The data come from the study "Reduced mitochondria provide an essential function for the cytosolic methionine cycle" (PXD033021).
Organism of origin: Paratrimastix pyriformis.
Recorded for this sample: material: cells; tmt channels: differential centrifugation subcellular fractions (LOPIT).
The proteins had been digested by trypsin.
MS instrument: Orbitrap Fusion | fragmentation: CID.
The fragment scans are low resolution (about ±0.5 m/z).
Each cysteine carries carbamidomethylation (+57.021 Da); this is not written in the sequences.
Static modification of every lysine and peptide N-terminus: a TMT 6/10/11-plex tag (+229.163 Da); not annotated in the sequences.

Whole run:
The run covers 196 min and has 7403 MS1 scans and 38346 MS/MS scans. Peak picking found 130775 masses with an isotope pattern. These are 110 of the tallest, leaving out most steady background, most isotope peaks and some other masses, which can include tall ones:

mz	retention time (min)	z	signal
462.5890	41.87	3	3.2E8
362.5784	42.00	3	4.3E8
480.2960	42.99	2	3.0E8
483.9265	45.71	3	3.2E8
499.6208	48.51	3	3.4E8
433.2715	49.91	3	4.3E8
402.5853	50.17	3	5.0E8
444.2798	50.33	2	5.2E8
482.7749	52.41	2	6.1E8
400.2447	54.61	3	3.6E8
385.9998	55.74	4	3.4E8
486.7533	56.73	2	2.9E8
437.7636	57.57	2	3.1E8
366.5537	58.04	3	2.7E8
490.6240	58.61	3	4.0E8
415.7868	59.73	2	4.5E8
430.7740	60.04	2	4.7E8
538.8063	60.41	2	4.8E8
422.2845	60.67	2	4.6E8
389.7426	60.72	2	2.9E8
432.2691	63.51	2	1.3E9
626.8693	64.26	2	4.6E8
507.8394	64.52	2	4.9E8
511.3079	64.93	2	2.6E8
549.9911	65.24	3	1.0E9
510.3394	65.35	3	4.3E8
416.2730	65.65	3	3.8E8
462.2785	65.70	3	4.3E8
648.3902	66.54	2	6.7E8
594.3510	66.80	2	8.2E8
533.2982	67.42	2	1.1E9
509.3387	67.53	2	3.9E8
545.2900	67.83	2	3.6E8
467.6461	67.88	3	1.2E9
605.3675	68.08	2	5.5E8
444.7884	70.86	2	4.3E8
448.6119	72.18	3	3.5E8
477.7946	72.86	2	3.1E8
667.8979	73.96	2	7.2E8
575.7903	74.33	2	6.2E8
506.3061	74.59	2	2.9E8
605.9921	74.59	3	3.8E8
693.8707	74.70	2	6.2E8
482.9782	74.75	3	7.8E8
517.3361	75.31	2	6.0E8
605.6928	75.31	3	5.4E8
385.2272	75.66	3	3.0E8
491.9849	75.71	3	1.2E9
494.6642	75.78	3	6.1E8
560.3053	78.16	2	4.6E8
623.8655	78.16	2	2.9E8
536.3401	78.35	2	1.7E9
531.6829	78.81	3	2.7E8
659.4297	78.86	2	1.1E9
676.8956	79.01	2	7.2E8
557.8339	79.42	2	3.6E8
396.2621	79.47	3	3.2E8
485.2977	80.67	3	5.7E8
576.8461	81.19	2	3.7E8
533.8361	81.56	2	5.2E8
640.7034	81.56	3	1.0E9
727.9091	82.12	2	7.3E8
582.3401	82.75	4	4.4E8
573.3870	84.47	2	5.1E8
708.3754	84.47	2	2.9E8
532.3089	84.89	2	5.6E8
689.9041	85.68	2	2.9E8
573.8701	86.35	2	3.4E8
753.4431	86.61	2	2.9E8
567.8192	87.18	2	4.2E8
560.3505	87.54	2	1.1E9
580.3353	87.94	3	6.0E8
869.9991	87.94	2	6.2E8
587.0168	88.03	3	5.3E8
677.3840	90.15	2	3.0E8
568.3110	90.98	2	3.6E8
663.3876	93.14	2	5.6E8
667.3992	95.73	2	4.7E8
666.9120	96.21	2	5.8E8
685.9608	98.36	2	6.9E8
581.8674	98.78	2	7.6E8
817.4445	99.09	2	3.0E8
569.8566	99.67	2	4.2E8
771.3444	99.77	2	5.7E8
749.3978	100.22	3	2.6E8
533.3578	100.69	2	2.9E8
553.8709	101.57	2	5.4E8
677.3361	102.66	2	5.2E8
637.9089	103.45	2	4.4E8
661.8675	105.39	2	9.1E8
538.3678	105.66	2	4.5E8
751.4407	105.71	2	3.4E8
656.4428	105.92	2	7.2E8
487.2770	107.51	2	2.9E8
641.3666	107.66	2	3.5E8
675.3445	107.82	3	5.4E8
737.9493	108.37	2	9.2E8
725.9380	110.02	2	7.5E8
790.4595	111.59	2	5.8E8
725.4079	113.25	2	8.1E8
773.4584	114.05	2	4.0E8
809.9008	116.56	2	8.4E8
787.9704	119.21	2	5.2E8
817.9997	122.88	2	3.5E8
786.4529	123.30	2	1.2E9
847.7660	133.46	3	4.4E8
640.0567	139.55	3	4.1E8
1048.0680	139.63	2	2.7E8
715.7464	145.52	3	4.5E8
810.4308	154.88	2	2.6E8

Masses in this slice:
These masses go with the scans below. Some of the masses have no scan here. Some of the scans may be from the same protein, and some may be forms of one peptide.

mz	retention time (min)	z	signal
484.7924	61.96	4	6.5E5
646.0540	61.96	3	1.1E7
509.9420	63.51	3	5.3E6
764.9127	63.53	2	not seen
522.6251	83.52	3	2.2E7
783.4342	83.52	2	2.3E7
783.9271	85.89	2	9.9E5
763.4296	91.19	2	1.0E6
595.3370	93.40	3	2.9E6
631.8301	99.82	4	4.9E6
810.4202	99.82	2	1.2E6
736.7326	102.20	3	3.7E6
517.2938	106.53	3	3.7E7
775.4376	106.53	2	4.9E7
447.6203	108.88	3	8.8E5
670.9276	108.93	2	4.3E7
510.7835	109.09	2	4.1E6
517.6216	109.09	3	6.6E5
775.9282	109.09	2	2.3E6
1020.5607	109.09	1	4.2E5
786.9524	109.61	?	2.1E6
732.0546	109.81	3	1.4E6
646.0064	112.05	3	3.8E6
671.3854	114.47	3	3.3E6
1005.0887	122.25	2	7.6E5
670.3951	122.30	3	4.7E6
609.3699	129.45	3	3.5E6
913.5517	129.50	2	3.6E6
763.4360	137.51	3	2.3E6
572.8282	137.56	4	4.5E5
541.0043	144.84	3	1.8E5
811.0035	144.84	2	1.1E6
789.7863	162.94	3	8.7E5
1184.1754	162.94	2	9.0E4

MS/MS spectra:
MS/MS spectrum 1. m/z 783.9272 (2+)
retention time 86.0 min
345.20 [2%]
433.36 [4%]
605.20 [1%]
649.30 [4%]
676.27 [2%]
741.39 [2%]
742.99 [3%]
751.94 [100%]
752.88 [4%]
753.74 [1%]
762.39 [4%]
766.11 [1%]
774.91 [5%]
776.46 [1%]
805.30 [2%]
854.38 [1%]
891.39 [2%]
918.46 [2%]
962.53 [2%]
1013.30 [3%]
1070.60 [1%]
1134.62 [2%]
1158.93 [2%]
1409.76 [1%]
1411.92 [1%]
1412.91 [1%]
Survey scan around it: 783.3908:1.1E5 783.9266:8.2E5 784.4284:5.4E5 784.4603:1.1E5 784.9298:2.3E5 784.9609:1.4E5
Plausible peptides:
* DM(+15.99)LAEISQ(+0.98)GK, probability 0.98
Ion assignments:
y(2) +GK	433.36
y(4) +SQ(+0.98)	649.30
y(5) +I	762.39
y(7) +AE	962.53
b(1) +D	345.20
b(4) +M(+15.99)LA	676.27
b(5) +E	805.30
b(6) +I	918.46
b(8) +SQ(+0.98)	1134.62
parent-H2O(2+)	774.91

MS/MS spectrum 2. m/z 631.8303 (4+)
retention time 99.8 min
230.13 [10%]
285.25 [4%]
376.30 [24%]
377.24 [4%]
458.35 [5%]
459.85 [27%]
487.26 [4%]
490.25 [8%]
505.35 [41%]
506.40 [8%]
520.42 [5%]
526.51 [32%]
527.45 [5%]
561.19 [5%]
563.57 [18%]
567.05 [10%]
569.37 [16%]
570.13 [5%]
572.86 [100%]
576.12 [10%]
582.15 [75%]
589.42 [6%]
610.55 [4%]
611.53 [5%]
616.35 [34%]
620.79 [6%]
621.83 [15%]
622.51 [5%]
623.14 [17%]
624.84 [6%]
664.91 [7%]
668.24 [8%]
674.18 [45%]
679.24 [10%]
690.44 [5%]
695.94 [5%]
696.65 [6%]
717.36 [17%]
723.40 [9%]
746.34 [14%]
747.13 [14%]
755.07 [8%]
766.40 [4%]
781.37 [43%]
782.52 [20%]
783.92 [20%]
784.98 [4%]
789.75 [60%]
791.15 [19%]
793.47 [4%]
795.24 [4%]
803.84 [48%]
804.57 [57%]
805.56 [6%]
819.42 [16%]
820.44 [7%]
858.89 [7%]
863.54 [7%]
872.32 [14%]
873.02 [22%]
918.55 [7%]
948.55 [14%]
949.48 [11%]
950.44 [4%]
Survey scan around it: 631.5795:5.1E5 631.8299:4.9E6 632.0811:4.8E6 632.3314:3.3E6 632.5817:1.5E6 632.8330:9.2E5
Plausible peptides:
* MEVTEEWKDHFEEK, probability 0.98
Ion assignments:
y(1) +K	376.30
y(2) +E	505.35
y(4) +FE	781.37
y(5) +H	918.55
y(5)(2+)	459.85
y(7)(2+) +KD	695.94
y(8)(3+) +W	526.51
y(9)(3+) +E	569.37
y(12)(3+) +VTE	679.24
b(2) +ME	490.25
b(3) +V	589.42
b(4) +T	690.44
b(5) +E	819.42
b(6) +E	948.55
b(8)(2+) +WK	746.34
b(9)(2+) +D	803.84
b(10)(2+) +H	872.32
b(10)(3+)	582.15
b(12)(3+) +FE	674.18
b(13)(3+) +E	717.36
y(2)-H2O	487.26
y(1) isotope	377.24
y(2) isotope	506.40
y(4) isotope	782.52
b(5) isotope	820.44

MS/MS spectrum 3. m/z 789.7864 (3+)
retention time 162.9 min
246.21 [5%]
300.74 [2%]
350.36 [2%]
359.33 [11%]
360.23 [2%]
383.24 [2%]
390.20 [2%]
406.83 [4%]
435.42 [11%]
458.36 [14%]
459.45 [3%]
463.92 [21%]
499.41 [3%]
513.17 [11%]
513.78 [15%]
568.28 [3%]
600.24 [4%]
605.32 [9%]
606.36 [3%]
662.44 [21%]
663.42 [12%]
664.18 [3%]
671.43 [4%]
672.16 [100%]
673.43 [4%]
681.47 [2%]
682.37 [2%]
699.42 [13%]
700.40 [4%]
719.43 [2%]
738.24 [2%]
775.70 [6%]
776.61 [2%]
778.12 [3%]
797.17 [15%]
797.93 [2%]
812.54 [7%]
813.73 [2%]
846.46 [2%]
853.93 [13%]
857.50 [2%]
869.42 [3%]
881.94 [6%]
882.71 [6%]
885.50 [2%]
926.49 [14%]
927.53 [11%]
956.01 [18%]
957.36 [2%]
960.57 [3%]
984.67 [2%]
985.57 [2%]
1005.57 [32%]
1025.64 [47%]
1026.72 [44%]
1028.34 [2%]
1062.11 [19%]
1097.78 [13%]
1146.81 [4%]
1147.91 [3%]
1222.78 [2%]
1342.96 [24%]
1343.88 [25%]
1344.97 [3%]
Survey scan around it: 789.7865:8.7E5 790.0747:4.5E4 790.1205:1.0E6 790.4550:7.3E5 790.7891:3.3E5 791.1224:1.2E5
Plausible peptides:
* CPLVLGGVPVGENALGFVLAR, probability 0.99
Ion assignments:
y(2) +AR	246.21
y(3) +L	359.33
y(4) +V	458.36
y(5) +F	605.32
y(6) +G	662.44
y(8) +AL	846.46
y(9) +N	960.57
y(11) +GE	1146.81
y(13) +PV	1342.96
y(13)(2+)	672.16
b(1) +C	390.20
b(3) +PL	600.24
b(4) +V	699.42
b(5) +L	812.54
b(6) +G	869.42
b(6)(2+)	435.42
b(7) +G	926.49
b(7)(2+)	463.92
b(8) +V	1025.64
b(14)(2+)	797.17
b(15)(2+) +L	853.93
b(16)(2+) +G	881.94
b(17)(2+) +F	956.01
b(4)-H2O	681.47
a(4)	671.43
y(3) isotope	360.23
y(4) isotope	459.45
y(5) isotope	606.36
y(6) isotope	663.42
b(4) isotope	700.40
b(5) isotope	813.73
b(7) isotope	927.53
y(11) isotope	1147.91
y(13) isotope	1343.88

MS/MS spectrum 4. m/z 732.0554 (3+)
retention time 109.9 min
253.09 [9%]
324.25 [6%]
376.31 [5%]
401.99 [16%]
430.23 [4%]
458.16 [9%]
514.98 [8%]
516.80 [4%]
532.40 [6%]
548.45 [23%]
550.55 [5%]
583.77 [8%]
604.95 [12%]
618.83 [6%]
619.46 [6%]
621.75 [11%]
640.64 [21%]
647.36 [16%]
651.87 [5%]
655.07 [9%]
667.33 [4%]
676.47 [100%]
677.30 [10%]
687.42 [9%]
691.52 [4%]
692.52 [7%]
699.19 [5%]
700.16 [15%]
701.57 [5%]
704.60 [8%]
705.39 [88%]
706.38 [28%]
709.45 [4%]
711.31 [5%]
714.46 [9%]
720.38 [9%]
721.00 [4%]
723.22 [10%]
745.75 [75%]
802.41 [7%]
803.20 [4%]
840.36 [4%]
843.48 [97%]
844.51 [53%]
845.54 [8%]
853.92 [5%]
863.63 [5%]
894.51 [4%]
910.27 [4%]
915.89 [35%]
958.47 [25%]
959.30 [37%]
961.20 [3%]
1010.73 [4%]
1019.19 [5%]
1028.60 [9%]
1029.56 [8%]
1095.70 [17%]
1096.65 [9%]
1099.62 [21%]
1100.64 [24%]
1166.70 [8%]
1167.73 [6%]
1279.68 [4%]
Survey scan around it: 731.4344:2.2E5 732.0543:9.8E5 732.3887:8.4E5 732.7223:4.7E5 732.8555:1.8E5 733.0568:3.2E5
Plausible peptides:
* SICDPILAHDPSGLLNSR, probability 0.99
Ion assignments:
y(3) +NSR	376.31
y(8)	843.48
y(9) +D	958.47
y(10) +H	1095.70
y(10)(2+)	548.45
y(11) +A	1166.70
y(11)(2+)	583.77
y(12) +L	1279.68
y(12)(2+)	640.64
y(14)(2+) +PI	745.75
b(2) +SI	430.23
b(4) +CD	705.39
b(5) +P	802.41
b(7) +IL	1028.60
b(7)(2+)	514.98
b(8) +A	1099.62
b(9)(2+) +H	618.83
b(10)(2+) +D	676.47
b(15)(2+)	910.27
b(4)-H2O	687.42
b(10)-H2O(2+)	667.33
b(4) isotope	706.38
y(8) isotope	844.51
y(10) isotope	1096.65
y(11) isotope	1167.73

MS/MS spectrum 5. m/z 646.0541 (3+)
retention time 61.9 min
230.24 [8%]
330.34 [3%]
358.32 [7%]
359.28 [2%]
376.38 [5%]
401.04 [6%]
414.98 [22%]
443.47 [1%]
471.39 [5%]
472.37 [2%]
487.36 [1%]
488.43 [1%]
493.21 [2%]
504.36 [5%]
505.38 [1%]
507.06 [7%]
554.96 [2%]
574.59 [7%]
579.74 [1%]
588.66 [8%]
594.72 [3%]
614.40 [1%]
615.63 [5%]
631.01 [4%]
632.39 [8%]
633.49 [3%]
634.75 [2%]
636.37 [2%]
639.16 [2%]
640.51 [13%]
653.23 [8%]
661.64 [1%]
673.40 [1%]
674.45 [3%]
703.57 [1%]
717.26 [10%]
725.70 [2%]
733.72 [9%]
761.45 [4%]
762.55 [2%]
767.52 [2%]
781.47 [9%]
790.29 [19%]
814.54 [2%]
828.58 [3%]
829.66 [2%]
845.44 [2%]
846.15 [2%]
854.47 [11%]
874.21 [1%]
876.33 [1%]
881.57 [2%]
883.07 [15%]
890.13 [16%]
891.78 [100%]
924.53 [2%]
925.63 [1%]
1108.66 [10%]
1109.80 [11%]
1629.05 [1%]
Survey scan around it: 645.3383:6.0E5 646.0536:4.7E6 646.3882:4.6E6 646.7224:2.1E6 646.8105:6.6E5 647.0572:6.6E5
Plausible peptides:
* QLKPSYEQQK, probability 0.99
Ion assignments:
y(1) +K	376.38
y(2) +Q	504.36
y(3) +Q	632.39
y(4) +E	761.45
y(5) +Y	924.53
y(7) +PS	1108.66
y(8)(2+) +K	733.72
y(9)(2+) +L	790.29
b(2) +QL	471.39
b(3) +K	828.58
b(3)(2+)	414.98
b(5)(2+) +PS	507.06
b(6)(2+) +Y	588.66
b(7)(2+) +E	653.23
b(8)(2+) +Q	717.26
a(1)	330.34
parent-H2O(3+)	640.51
b(2) isotope	472.37
y(2) isotope	505.38
y(3) isotope	633.49
y(4) isotope	762.55
b(3) isotope	829.66

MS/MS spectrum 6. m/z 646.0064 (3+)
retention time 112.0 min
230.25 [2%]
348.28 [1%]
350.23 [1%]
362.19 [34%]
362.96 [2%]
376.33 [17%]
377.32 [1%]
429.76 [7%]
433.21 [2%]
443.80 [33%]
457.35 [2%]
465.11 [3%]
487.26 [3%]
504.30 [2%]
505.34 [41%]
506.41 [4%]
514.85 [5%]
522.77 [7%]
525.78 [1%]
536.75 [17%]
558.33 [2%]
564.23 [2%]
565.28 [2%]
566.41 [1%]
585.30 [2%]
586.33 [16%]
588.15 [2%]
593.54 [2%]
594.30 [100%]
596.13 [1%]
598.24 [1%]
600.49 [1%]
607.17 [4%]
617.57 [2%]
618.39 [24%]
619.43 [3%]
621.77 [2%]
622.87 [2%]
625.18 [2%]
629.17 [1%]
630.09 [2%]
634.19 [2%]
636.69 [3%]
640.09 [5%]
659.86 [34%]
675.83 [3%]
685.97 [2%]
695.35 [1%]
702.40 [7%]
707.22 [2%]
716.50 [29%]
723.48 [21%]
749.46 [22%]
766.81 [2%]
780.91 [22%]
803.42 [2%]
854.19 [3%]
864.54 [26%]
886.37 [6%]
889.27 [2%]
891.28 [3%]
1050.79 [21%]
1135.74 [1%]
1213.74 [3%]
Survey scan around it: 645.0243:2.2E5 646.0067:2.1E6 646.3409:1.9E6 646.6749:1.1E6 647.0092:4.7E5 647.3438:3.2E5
Plausible peptides:
* AGVEHYWDMLEK, probability 0.99
Ion assignments:
y(1) +K	376.33
y(2) +E	505.34
y(3) +L	618.39
y(4) +M	749.46
y(5) +D	864.54
y(7) +YW	1213.74
y(8)(2+) +H	675.83
b(3) +AGV	457.35
b(4) +E	586.33
b(5) +H	723.48
b(5)(2+)	362.19
b(6) +Y	886.37
b(6)(2+)	443.80
b(7)(2+) +W	536.75
b(8)(2+) +D	594.30
b(9)(2+) +M	659.86
b(10)(2+) +L	716.50
y(2)-H2O	487.26
b(8)-H2O(2+)	585.30
b(11)(2+) or y(10)-H2O(2+)	780.91
parent-H2O(3+)	640.09
y(1) isotope	377.32
y(2) isotope	506.41
y(3) isotope	619.43

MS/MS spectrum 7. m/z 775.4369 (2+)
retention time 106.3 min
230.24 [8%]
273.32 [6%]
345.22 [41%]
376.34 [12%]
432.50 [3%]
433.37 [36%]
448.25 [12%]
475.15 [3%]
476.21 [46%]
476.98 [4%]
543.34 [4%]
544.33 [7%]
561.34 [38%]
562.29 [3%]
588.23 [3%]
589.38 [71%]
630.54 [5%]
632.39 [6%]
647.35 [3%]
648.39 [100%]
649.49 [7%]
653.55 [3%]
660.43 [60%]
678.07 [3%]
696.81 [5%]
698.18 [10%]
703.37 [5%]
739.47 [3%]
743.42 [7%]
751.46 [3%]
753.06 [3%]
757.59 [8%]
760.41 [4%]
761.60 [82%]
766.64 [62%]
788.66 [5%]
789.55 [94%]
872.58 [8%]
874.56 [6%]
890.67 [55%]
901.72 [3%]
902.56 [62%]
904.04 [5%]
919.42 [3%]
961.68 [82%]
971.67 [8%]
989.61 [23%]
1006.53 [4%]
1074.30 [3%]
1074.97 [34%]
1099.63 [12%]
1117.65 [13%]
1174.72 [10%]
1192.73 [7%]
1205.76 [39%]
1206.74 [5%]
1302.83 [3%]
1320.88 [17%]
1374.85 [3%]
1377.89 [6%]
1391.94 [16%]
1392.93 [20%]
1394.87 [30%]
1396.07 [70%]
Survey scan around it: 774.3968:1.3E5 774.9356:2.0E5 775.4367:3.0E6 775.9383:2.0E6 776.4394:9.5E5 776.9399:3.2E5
Compared with scan 1, this peptide measures about 16.98 Da lighter. The peaks in common include that scan's b(1) and y(2). Shifted by that mass: scan 1's b(8) to 1117.65.
Plausible peptides:
* DMLAEISQGK, probability 0.99
Ion assignments:
y(1) +K	376.34
y(2) +G	433.37
y(4) +SQ	648.39
y(5) +I	761.60
y(6) +E	890.67
y(7) +A	961.68
y(9) +ML	1205.76
b(1) +D	345.22
b(2) +M	476.21
b(3) +L	589.38
b(4) +A	660.43
b(5) +E	789.55
b(6) +I	902.56
b(7) +S	989.61
b(8) +Q	1117.65
b(9) +G	1174.72
y(3)-H2O	543.34
y(3)-NH3	544.33
y(4)-H2O	630.54
y(6)-H2O	872.58
b(7)-H2O	971.67
b(8)-H2O	1099.63
a(2)	448.25
a(4)	632.39
a(6)	874.56
y(3) or a(3)	561.34
parent-H2O(2+)	766.64
y(4) isotope	649.49
y(9) isotope	1206.74

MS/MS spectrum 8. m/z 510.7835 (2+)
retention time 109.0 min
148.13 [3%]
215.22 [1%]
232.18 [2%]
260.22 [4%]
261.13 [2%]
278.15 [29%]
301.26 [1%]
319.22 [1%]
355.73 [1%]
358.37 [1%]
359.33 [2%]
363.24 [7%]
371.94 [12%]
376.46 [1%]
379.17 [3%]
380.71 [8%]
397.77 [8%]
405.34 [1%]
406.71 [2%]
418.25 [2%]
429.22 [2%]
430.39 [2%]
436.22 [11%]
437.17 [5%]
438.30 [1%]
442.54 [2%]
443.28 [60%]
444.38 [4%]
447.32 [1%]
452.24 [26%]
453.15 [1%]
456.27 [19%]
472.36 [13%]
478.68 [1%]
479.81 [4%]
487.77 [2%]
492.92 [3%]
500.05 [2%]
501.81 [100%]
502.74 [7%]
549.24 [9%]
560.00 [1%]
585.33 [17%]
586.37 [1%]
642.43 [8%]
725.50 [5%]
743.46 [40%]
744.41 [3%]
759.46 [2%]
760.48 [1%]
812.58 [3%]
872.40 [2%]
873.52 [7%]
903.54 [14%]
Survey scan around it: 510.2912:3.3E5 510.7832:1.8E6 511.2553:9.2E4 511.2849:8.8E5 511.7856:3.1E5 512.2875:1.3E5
Plausible peptides:
* EILGTCV, probability 0.99
Ion assignments:
y(2) +CV	278.15
y(3) +T	379.17
y(4) +G	436.22
y(5) +L	549.24
b(1) +E	359.33
b(2) +I	472.36
b(3) +L	585.33
b(4) +G	642.43
b(5) +T	743.46
b(6) +C	903.54
y(2)-H2O	260.22
b(5)-H2O	725.50
parent-H2O(2+)	501.81
b(3) isotope	586.37
b(5) isotope	744.41

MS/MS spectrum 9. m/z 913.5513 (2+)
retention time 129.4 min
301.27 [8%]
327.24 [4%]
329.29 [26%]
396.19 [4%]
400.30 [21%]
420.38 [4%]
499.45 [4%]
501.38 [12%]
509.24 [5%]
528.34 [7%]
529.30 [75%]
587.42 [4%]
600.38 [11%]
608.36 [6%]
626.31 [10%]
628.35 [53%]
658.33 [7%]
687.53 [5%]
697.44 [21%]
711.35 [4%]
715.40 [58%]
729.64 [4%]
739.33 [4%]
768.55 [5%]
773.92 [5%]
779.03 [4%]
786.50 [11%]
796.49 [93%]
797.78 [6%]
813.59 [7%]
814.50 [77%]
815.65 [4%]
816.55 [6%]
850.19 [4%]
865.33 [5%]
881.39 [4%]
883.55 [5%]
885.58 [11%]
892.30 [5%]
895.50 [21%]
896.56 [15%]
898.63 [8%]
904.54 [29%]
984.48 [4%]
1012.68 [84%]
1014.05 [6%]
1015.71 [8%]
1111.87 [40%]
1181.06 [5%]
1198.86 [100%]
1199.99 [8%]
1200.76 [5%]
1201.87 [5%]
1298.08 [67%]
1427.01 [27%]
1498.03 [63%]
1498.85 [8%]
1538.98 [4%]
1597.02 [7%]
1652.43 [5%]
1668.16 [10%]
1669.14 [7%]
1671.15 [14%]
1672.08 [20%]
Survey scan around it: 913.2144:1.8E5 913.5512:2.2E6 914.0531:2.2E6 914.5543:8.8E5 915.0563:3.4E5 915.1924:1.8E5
Plausible peptides:
* VAEVSVVPSAASLVIR, probability 0.99
Ion assignments:
y(5)	587.42
y(6) +A	658.33
y(7) +A	729.64
y(8) +S	816.55
y(10) +VP	1012.68
y(11) +V	1111.87
y(12) +S	1198.86
y(13) +V	1298.08
y(14) +E	1427.01
y(15) +A	1498.03
b(1) +V	329.29
b(2) +A	400.30
b(3) +E	529.30
b(4) +V	628.35
b(5) +S	715.40
b(6) +V	814.50
b(14)	1538.98
b(5)-H2O	697.44
b(6)-H2O	796.49
a(1)	301.27
a(3)	501.38
a(5)	687.53
a(6)	786.50
a(7)	885.58
b(7)-H2O or y(9)-H2O	895.50
parent-H2O(2+)	904.54
b(6) isotope	815.65
y(12) isotope	1199.99
y(15) isotope	1498.85

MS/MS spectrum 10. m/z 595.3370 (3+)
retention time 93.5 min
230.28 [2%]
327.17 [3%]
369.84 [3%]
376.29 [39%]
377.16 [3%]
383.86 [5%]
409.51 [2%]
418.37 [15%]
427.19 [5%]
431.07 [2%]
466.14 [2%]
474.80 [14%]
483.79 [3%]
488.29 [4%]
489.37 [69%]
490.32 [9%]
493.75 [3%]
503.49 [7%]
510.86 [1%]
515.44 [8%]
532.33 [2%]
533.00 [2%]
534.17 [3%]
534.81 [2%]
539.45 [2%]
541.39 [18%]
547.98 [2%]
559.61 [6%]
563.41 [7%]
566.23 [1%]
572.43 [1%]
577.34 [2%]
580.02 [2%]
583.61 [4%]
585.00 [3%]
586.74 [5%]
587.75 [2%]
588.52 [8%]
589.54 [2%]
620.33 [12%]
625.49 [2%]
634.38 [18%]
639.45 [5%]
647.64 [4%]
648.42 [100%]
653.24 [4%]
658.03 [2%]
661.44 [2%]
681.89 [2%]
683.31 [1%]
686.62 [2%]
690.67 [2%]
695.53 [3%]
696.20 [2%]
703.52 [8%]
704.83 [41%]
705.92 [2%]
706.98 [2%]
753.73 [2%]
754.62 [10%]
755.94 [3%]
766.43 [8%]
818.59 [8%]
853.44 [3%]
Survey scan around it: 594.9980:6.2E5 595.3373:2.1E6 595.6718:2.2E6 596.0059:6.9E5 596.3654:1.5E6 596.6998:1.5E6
Plausible peptides:
* HN(+0.98)GNISLDDVIK, probability 0.90
* HNGN(+0.98)ISLDDVIK, probability 0.05
The fragments leave the site open.
Ion assignments, taking the likeliest candidate:
y(1) +K	376.29
y(2) +I	489.37
y(3) +V	588.52
y(4) +D	703.52
y(5) +D	818.59
b(4)(2+)	327.17
b(5) +I	766.43
b(6) +S	853.44
b(7)(2+) +L	483.79
b(8)(2+) +D	541.39
b(10)(2+) +DV	648.42
b(11)(2+) +I	704.83
b(6)-H2O(2+)	418.37
b(7)-H2O(2+)	474.80
y(1) isotope	377.16
y(2) isotope	490.32
y(3) isotope	589.54

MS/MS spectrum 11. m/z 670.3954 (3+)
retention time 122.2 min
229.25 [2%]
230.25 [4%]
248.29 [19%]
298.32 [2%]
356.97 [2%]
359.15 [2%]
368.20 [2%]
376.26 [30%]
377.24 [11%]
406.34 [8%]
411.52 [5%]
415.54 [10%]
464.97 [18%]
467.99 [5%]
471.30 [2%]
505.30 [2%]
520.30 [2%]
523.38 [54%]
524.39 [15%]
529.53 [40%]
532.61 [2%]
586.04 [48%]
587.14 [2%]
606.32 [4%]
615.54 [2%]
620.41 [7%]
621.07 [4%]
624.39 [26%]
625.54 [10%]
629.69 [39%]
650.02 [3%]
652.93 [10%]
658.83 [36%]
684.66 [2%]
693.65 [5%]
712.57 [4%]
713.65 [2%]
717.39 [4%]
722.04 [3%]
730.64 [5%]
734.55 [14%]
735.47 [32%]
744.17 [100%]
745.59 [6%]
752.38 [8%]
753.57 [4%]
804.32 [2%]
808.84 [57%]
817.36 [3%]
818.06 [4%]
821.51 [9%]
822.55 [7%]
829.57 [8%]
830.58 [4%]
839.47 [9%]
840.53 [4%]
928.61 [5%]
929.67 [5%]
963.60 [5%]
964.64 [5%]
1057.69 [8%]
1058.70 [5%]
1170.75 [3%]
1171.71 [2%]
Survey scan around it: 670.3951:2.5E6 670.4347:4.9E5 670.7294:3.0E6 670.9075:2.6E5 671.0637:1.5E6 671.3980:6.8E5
Plausible peptides:
* VAATGTVVELSQTFK, probability 0.99
Ion assignments:
y(1) +K	376.26
y(2) +F	523.38
y(3) +T	624.39
y(4) +Q	752.38
y(5) +S	839.47
b(3) +VAA	471.30
b(7)	829.57
b(7)(2+)	415.54
b(8) +V	928.61
b(8)(2+)	464.97
b(9) +E	1057.69
b(9)(2+)	529.53
b(10) +L	1170.75
b(10)(2+)	586.04
b(11)(2+) +S	629.69
b(13)(2+) +QT	744.17
y(3)-H2O	606.32
y(4)-H2O	734.55
y(5)-H2O	821.51
b(7)-H2O(2+)	406.34
b(9)-H2O(2+)	520.30
b(11)-H2O(2+)	620.41
y(1) isotope	377.24
y(2) isotope	524.39
y(3) isotope	625.54
y(4) isotope	753.57
b(7) isotope	830.58
y(5) isotope	840.53
b(9) isotope	1058.70
b(10) isotope	1171.71

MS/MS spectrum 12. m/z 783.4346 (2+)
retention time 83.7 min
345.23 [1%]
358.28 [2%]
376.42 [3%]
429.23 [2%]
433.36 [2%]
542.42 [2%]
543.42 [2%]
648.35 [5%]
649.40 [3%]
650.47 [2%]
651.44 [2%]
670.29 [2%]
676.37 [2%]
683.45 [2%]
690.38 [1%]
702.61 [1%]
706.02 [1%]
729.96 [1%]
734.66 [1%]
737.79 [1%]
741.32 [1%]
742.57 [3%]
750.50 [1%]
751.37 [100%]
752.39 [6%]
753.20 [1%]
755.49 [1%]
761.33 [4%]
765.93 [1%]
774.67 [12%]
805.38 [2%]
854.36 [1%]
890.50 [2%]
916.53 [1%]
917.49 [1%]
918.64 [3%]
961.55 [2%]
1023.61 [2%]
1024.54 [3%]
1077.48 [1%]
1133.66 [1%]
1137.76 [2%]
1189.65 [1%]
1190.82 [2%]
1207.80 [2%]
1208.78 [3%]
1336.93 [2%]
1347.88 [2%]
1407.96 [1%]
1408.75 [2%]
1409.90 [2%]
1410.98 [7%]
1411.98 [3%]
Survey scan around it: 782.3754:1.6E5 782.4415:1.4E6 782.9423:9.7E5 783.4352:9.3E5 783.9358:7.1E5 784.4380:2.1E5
Against scan 7, this peptide measures about 16.00 Da heavier. Recurring here: scan 7's y(1), y(2) and y(5). Moved by the same mass: that scan's b(6) to 918.64.
Plausible peptides:
* DM(+15.99)LAEISQGK, probability 0.90
Ion assignments:
y(1) +K	376.42
y(2) +G	433.36
y(5) +ISQ	761.33
b(6)	918.64
y(1)-H2O	358.28
parent-H2O(2+)	774.67

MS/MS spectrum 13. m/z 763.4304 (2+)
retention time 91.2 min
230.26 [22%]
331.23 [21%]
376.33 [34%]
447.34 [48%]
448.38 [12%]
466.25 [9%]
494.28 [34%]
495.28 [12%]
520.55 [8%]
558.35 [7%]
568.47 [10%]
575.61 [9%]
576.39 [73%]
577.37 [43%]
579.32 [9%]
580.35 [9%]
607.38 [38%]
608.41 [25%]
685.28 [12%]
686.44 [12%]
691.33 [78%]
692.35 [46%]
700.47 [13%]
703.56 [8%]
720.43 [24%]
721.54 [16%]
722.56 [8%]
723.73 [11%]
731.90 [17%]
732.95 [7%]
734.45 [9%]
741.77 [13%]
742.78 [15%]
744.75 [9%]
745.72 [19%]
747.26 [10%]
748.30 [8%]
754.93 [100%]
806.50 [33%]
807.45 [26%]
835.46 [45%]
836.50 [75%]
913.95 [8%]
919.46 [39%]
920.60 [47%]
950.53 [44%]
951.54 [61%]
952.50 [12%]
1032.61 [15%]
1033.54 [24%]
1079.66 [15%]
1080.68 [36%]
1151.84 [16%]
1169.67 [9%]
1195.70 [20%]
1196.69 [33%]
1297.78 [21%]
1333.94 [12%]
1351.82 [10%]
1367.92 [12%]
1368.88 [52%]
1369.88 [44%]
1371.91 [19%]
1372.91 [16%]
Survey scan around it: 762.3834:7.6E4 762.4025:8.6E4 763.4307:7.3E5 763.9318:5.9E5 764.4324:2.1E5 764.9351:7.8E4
Plausible peptides:
* TYILDDEAK, probability 0.99
Ion assignments:
y(1) +K	376.33
y(2) +A	447.34
y(3) +E	576.39
y(4) +D	691.33
y(5) +D	806.50
y(6) +L	919.46
y(7) +I	1032.61
y(8) +Y	1195.70
b(1) +T	331.23
b(2) +Y	494.28
b(3) +I	607.38
b(4) +L	720.43
b(5) +D	835.46
b(6) +D	950.53
b(7) +E	1079.66
y(3)-H2O	558.35
b(4)-NH3	703.56
a(2)	466.25
a(3)	579.32
y(2) isotope	448.38
b(2) isotope	495.28
y(4) isotope	692.35

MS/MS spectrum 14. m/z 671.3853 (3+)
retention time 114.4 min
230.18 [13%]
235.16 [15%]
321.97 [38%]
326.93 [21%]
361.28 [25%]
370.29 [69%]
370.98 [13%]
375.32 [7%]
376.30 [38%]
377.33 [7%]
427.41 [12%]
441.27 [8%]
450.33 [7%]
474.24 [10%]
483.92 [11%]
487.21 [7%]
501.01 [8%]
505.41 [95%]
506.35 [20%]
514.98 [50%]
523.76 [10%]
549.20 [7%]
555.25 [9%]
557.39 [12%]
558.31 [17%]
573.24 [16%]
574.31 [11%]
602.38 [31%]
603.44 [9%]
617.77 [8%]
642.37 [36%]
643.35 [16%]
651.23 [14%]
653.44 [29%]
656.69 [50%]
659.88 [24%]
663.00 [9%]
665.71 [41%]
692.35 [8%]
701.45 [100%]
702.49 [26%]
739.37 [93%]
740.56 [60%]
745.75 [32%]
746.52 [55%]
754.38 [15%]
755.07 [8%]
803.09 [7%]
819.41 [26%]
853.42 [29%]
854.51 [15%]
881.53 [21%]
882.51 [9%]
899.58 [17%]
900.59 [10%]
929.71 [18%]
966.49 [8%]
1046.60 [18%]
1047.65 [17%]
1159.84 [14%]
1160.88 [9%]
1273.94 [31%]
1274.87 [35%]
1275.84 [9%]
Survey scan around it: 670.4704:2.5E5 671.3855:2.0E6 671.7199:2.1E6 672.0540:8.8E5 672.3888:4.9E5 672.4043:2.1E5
Plausible peptides:
* MLQVPTFLNPHEK, probability 0.99
Ion assignments:
y(1) +K	376.30
y(2) +E	505.41
y(3) +H	642.37
y(3)(2+)	321.97
y(4) +P	739.37
y(4)(2+)	370.29
y(5) +N	853.42
y(5)(2+)	427.41
y(6) +L	966.49
y(6)(2+)	483.92
y(7)(2+) +F	557.39
y(9)(2+) +PT	656.69
b(1) +M	361.28
b(2) +L	474.24
b(3) +Q	602.38
b(4) +V	701.45
b(6) +PT	899.58
b(6)(2+)	450.33
b(7) +F	1046.60
b(7)(2+)	523.76
b(8) +L	1159.84
b(11)(2+) +NPH	754.38
b(12)(2+) +E	819.41
y(2)-H2O	487.21
b(6)-H2O	881.53
b(6)-H2O(2+)	441.27
b(7)-H2O(2+)	514.98
parent-H2O(3+)	665.71
y(1) isotope	377.33
y(2) isotope	506.35
b(3) isotope	603.44
y(3) isotope	643.35
b(4) isotope	702.49
y(5) isotope	854.51
b(6)-H2O isotope	882.51
b(6) isotope	900.59
b(8) isotope	1160.88

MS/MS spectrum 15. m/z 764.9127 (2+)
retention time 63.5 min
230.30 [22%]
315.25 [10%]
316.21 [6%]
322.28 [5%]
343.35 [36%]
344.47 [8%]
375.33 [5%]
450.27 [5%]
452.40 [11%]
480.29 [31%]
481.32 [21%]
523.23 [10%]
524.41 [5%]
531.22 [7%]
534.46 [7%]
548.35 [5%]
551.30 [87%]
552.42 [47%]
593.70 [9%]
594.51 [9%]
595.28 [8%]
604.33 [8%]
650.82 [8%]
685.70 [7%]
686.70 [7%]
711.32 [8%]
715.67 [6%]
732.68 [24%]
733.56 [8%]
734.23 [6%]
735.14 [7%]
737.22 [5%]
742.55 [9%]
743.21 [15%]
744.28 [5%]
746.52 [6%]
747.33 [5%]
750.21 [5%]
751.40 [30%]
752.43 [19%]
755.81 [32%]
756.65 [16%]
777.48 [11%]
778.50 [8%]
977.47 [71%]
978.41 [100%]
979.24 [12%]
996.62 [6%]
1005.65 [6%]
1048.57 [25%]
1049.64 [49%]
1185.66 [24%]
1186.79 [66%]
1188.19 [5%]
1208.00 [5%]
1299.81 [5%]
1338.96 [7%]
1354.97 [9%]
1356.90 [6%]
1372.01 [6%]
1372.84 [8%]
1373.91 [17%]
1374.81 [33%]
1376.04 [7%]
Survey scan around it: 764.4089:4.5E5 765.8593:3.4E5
Plausible peptides:
* LHAPEAETQFR at M+1, probability 0.95
* LHAPEAETQ(+0.98)FR, probability 0.05
A deamidated peptide is hard to tell from a heavier isotope of the unmodified one.
Ion assignments, taking the likeliest candidate:
y(2) +FR	322.28
y(3) +Q	450.27
y(4) +T	551.30
y(6) +AE	751.40
y(8) +PE	977.47
y(9) +A	1048.57
y(10) +H	1185.66
y(10)(2+)	593.70
b(1) +L	343.35
b(2) +H	480.29
b(5) +APE	777.48
a(1)	315.25
a(2)	452.40
a(3)	523.23
parent-H2O(2+)	755.81

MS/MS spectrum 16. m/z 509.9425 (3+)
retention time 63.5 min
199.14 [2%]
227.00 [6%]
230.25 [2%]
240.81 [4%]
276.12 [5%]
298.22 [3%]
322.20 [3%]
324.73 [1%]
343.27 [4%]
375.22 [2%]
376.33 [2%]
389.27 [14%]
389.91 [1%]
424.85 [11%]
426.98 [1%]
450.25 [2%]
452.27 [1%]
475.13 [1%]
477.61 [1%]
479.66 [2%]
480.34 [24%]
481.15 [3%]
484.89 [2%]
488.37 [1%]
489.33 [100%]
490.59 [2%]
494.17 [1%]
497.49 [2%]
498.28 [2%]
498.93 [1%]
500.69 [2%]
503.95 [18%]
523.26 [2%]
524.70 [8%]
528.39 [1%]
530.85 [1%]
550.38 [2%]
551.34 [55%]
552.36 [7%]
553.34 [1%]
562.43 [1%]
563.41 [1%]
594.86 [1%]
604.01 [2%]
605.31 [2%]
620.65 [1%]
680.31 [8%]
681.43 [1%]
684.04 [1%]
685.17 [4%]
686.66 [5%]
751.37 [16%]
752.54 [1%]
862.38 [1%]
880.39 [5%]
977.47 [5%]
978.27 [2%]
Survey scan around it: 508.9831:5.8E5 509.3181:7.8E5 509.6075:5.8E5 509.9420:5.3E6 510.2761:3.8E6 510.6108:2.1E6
Plausible peptides:
* LHAPEAETQFR, probability 0.99
Ion assignments:
y(2) +FR	322.20
y(5) +ETQ	680.31
y(6) +A	751.37
y(7) +E	880.39
y(9)(2+) +AP	524.70
b(1) +L	343.27
b(2) +H	480.34
b(2)(2+)	240.81
b(5)(2+) +APE	389.27
b(6)(2+) +A	424.85
b(9)(2+) +ETQ	604.01
y(8)(2+) or b(7)(2+)	489.33
b(3) or y(4)	551.34
parent-H2O(3+)	503.95
b(2) isotope	481.15
y(5) isotope	681.43
y(6) isotope	752.54

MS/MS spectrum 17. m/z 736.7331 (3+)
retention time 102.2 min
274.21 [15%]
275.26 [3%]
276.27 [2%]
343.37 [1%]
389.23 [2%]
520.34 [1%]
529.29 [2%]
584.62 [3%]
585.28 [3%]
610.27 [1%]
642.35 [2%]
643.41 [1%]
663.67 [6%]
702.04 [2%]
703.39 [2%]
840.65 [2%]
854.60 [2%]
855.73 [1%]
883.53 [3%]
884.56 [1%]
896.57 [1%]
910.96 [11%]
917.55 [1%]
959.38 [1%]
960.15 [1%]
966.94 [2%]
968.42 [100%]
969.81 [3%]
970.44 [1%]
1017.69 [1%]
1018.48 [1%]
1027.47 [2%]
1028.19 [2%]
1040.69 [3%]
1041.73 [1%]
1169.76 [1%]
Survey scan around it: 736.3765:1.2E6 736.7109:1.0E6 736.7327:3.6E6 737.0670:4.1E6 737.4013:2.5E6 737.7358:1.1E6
Plausible peptides:
* LGELVLGEERPPGQDDVR, probability 0.99
Ion assignments:
y(2) +VR	274.21
y(8)	883.53
y(10)(2+) +ER	584.62
b(4)	642.35
b(6) +VL	854.60
b(8) +GE	1040.69
b(10)(2+) +ER	663.67
b(15)(2+)	910.96
b(16)(2+) +D	968.42
b(4) isotope	643.41
b(6) isotope	855.73
y(8) isotope	884.56
b(8) isotope	1041.73

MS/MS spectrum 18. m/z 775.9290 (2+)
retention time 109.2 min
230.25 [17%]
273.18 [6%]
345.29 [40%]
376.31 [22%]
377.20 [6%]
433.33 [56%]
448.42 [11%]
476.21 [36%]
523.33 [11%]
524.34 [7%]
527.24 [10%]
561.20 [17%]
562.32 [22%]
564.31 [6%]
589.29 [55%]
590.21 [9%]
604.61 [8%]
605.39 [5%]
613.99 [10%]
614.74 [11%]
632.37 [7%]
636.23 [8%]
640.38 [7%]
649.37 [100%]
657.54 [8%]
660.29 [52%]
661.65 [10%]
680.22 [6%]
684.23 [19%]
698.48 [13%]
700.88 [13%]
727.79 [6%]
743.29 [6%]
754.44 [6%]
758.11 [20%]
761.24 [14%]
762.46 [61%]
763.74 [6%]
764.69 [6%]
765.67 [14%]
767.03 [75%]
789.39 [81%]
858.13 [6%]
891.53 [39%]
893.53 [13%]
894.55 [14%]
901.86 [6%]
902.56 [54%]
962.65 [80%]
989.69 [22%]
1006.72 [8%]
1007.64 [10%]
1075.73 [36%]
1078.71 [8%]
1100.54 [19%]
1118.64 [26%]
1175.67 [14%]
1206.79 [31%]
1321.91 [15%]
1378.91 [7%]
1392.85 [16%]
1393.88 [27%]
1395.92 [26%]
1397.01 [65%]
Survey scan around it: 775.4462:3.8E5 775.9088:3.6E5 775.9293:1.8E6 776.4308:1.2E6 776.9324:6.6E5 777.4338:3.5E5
Compared with scan 7, the neutral mass is about 0.98 Da heavier. Shared peaks include that scan's b(2), b(3), b(4), b(5), b(6), b(7), y(1) and y(2).
Plausible peptides:
* DMLAEISQ(+0.98)GK, probability 0.99
Ion assignments:
y(1) +K	376.31
y(2) +G	433.33
y(3) +Q(+0.98)	562.32
y(4) +S	649.37
y(5) +I	762.46
y(6) +E	891.53
y(7) +A	962.65
y(8) +L	1075.73
y(9) +M	1206.79
b(1) +D	345.29
b(2) +M	476.21
b(3) +L	589.29
b(4) +A	660.29
b(5) +E	789.39
b(6) +I	902.56
b(7) +S	989.69
b(8) +Q(+0.98)	1118.64
b(9) +G	1175.67
b(8)-H2O	1100.54
a(2)	448.42
a(3)	561.20
parent-H2O(2+)	767.03
y(1) isotope	377.20
b(3) isotope	590.21

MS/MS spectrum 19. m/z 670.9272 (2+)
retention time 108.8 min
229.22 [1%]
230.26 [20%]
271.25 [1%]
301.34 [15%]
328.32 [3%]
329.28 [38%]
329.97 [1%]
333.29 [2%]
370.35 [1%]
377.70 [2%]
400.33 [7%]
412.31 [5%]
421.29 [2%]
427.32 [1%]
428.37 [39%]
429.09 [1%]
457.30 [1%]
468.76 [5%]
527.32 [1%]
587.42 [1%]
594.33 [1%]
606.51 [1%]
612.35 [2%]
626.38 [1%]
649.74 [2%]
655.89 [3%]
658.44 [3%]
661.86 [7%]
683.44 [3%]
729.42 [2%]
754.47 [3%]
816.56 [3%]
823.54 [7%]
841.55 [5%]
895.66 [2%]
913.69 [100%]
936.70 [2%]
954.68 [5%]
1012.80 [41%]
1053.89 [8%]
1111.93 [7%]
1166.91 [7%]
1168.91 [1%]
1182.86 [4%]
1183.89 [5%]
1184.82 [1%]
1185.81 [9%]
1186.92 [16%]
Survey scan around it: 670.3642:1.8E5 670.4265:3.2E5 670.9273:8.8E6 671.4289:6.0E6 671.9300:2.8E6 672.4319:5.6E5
Against scan 9, this peptide measures about 485.25 Da lighter. Shared peaks include scan 9's b(1), y(6), y(8) and y(10). Moved by the same mass: that scan's b(14) to 1053.89 (b(9) here).
Plausible peptides:
* VVPSAASLVIR, probability 0.99
Ion assignments:
y(6)	658.44
y(8) +SA	816.56
y(9) +P	913.69
y(10) +V	1012.80
b(1) +V	329.28
b(2) +V	428.37
b(5) +PSA	683.44
b(6) +A	754.47
b(7) +S	841.55
b(8) +L	954.68
b(9) +V	1053.89
b(10) +I	1166.91
y(9)-H2O	895.66
b(7)-H2O	823.54
a(1)	301.34
a(2)	400.33

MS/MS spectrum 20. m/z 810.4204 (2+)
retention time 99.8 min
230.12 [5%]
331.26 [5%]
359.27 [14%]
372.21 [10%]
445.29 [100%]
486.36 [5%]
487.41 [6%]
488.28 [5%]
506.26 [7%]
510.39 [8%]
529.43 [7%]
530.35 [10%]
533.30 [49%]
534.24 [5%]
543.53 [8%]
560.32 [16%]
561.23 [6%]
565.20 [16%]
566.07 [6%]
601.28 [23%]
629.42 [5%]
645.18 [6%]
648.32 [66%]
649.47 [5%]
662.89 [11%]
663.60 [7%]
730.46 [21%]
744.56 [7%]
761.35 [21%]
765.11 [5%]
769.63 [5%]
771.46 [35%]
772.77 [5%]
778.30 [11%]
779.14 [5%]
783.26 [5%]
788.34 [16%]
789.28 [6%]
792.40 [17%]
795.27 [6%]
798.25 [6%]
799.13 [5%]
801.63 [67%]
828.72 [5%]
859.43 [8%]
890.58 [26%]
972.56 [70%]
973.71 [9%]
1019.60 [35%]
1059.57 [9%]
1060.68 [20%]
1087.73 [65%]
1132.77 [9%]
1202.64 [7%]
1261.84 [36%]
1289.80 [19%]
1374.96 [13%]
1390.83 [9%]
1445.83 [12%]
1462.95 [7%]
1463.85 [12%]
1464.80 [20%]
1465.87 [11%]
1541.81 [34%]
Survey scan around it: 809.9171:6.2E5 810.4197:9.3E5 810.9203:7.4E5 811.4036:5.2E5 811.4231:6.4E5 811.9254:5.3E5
Plausible peptides:
* TSDDIEELELAR, probability 0.99
Ion assignments:
y(3) +LAR	359.27
y(5) +LE	601.28
y(6) +E	730.46
y(7) +E	859.43
y(8) +I	972.56
y(9) +D	1087.73
y(10) +D	1202.64
y(11) +S	1289.80
b(1) +T	331.26
b(3) +SD	533.30
b(4) +D	648.32
b(5) +I	761.35
b(6) +E	890.58
b(7) +E	1019.60
b(8) +L	1132.77
b(9) +E	1261.84
b(10) +L	1374.96
b(11) +A	1445.83
parent-H2O(2+)	801.63
b(3) isotope	534.24
b(4) isotope	649.47
y(8) isotope	973.71

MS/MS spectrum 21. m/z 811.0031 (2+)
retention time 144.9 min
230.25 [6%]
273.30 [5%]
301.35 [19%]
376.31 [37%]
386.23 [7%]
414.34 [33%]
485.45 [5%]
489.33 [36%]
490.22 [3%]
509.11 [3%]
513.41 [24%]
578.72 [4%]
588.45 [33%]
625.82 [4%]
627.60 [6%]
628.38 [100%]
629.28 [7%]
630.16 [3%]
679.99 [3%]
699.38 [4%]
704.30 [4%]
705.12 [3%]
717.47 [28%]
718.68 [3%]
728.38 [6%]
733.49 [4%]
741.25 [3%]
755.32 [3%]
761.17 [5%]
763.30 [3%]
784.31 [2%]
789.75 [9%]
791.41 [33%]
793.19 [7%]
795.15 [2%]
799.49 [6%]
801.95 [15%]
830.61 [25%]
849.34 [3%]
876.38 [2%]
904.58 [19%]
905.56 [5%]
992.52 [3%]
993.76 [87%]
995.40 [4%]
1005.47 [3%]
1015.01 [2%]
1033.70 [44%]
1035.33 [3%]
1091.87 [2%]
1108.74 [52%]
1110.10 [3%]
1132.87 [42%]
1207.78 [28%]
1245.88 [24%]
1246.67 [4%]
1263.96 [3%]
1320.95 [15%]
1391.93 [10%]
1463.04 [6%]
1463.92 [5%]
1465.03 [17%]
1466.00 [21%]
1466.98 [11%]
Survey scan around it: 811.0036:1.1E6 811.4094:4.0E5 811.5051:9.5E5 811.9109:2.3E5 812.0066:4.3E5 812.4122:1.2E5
Plausible peptides:
* ALVDYLEVIK, probability 0.99
Ion assignments:
y(1) +K	376.31
y(2) +I	489.33
y(3) +V	588.45
y(4) +E	717.47
y(5) +L	830.61
y(6) +Y	993.76
y(7) +D	1108.74
y(8) +V	1207.78
y(9) +L	1320.95
b(1) +A	301.35
b(2) +L	414.34
b(3) +V	513.41
b(4) +D	628.38
b(5) +Y	791.41
b(6) +L	904.58
b(7) +E	1033.70
b(8) +V	1132.87
b(9) +I	1245.88
y(4)-H2O	699.38
a(1)	273.30
a(2)	386.23
a(3)	485.45
parent-H2O(2+)	801.95
y(2) isotope	490.22
b(4) isotope	629.28
b(6) isotope	905.56

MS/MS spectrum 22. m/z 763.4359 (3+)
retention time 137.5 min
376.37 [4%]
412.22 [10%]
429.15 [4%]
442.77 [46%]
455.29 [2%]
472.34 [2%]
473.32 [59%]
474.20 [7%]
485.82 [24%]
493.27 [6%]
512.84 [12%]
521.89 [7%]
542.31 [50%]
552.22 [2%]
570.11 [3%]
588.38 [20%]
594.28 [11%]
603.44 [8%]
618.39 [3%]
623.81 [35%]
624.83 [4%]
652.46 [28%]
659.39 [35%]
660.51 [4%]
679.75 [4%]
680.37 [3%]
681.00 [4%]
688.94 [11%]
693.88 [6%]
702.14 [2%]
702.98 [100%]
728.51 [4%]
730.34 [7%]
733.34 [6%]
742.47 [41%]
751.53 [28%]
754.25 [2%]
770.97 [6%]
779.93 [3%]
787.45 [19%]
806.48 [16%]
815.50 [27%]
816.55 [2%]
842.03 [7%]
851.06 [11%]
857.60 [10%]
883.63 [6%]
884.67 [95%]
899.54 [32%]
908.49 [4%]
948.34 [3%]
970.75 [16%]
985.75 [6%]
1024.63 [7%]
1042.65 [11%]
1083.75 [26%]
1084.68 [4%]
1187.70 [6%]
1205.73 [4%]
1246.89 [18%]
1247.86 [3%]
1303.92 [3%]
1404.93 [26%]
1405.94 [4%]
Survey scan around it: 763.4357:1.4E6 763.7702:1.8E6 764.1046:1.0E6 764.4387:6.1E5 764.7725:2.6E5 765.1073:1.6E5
Plausible peptides:
* QVSLAELIYGTPGAADPK, probability 0.99
Ion assignments:
y(1) +K	376.37
y(2) +P	473.32
y(3) +D	588.38
y(4) +A	659.39
y(5) +A	730.34
y(6) +G	787.45
y(7) +P	884.67
y(7)(2+)	442.77
y(8) +T	985.75
y(9) +G	1042.65
y(9)(2+)	521.89
y(10) +Y	1205.73
y(10)(2+)	603.44
b(5)	728.51
b(6) +E	857.60
b(7) +L	970.75
b(7)(2+)	485.82
b(8) +I	1083.75
b(8)(2+)	542.31
b(9) +Y	1246.89
b(9)(2+)	623.81
b(10) +G	1303.92
b(10)(2+)	652.46
b(11) +T	1404.93
b(11)(2+)	702.98
b(12)(2+) +P	751.53
b(13)(2+) +G	779.93
b(14)(2+) +A	815.50
b(15)(2+) +A	851.06
y(9)-H2O	1024.63
y(9)-H2O(2+)	512.84
y(10)-H2O	1187.70
b(12)-H2O(2+)	742.47
b(13)-H2O(2+)	770.97
b(14)-H2O(2+)	806.48
b(15)-H2O(2+)	842.03
b(16)-H2O(2+)	899.54
y(2) isotope	474.20
y(4) isotope	660.51
b(8) isotope	1084.68
b(9) isotope	1247.86
b(11) isotope	1405.94

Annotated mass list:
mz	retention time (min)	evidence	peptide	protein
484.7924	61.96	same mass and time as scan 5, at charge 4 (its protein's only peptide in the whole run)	QLKPSYEQQK	Coiled-coil domain-containing protein 86 (A0ABQ8US98) (rests on one peptide)
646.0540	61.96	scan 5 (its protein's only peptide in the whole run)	QLKPSYEQQK	Coiled-coil domain-containing protein 86 (A0ABQ8US98) (rests on one peptide)
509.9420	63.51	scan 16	LHAPEAETQFR	Ribosome biogenesis protein BMS1 (A0ABQ8UEF3)
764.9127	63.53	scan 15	LHAPEAETQFR at M+1	Ribosome biogenesis protein BMS1 (A0ABQ8UEF3)
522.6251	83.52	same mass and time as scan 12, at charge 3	DM(+15.99)LAEISQGK	60S ribosomal protein L12-A (A0ABQ8UAS1)
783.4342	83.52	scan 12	DM(+15.99)LAEISQGK	60S ribosomal protein L12-A (A0ABQ8UAS1)
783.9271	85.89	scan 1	DM(+15.99)LAEISQ(+0.98)GK	60S ribosomal protein L12-A (A0ABQ8UAS1)
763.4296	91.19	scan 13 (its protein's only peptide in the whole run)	TYILDDEAK	DUF304 domain-containing protein (A0ABQ8UFP2) (rests on one peptide)
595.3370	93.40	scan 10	HN(+0.98)GNISLDDVIK (site uncertain)	60S ribosomal protein L12-A (A0ABQ8UAS1)
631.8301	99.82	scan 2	MEVTEEWKDHFEEK	Uncharacterized protein (A0ABQ8UNR3)
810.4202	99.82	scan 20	TSDDIEELELAR	DNA primase (A0ABQ8UPD4)
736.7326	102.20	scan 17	LGELVLGEERPPGQDDVR	Ribosome biogenesis protein BMS1 (A0ABQ8UEF3)
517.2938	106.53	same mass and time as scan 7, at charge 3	DMLAEISQGK	60S ribosomal protein L12-A (A0ABQ8UAS1)
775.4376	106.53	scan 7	DMLAEISQGK	60S ribosomal protein L12-A (A0ABQ8UAS1)
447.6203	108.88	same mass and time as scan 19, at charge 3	VVPSAASLVIR	60S ribosomal protein L12-A (A0ABQ8UAS1)
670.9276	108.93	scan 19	VVPSAASLVIR	60S ribosomal protein L12-A (A0ABQ8UAS1)
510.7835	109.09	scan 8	EILGTCV	60S ribosomal protein L12-A (A0ABQ8UAS1)
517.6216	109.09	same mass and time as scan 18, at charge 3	DMLAEISQ(+0.98)GK	60S ribosomal protein L12-A (A0ABQ8UAS1)
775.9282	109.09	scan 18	DMLAEISQ(+0.98)GK	60S ribosomal protein L12-A (A0ABQ8UAS1)
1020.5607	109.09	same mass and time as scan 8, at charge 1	EILGTCV	60S ribosomal protein L12-A (A0ABQ8UAS1)
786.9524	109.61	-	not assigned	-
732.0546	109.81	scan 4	SICDPILAHDPSGLLNSR	Uncharacterized protein (A0ABQ8UNR3)
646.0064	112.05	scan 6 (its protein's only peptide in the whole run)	AGVEHYWDMLEK	Uncharacterized protein (A0ABQ8U9E6) (rests on one peptide)
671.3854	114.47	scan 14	MLQVPTFLNPHEK	Ribosome biogenesis protein BMS1 (A0ABQ8UEF3)
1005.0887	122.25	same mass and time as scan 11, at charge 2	VAATGTVVELSQTFK	Ribosome biogenesis protein BMS1 (A0ABQ8UEF3)
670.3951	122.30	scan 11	VAATGTVVELSQTFK	Ribosome biogenesis protein BMS1 (A0ABQ8UEF3)
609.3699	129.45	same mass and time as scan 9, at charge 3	VAEVSVVPSAASLVIR	60S ribosomal protein L12-A (A0ABQ8UAS1)
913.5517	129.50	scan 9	VAEVSVVPSAASLVIR	60S ribosomal protein L12-A (A0ABQ8UAS1)
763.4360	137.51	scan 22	QVSLAELIYGTPGAADPK	Ribosome biogenesis protein BMS1 (A0ABQ8UEF3)
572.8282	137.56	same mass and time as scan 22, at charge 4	QVSLAELIYGTPGAADPK	Ribosome biogenesis protein BMS1 (A0ABQ8UEF3)
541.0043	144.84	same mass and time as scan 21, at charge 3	ALVDYLEVIK	DNA primase (A0ABQ8UPD4)
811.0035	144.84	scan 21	ALVDYLEVIK	DNA primase (A0ABQ8UPD4)
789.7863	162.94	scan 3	CPLVLGGVPVGENALGFVLAR	Ribosome biogenesis protein BMS1 (A0ABQ8UEF3)
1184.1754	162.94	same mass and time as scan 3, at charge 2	CPLVLGGVPVGENALGFVLAR	Ribosome biogenesis protein BMS1 (A0ABQ8UEF3)

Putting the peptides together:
- Scans 1, 7, 8, 9, 10, 12, 18 and 19: 5 peptides of 60S ribosomal protein L12-A (PAPYR_9600, A0ABQ8UAS1). These scans cover residues 68-83, 100-111, 131-137 and 150-159 of its 165 residues.
- Scans 2 and 4: 2 peptides of Uncharacterized protein (PAPYR_4411, A0ABQ8UNR3). These scans cover residues 53-70 and 92-105 of its 148 residues.
- Scans 3, 11, 14, 15, 16, 17 and 22: 6 peptides of Ribosome biogenesis protein BMS1 (PAPYR_7840, A0ABQ8UEF3). These scans cover residues 491-501, 730-747, 765-782, 1170-1190, 1314-1328 and 1499-1511 of its 1594 residues.
- Scans 20 and 21: 2 peptides of DNA primase (PAPYR_3959, A0ABQ8UPD4). These scans cover residues 176-185 and 520-531 of its 542 residues.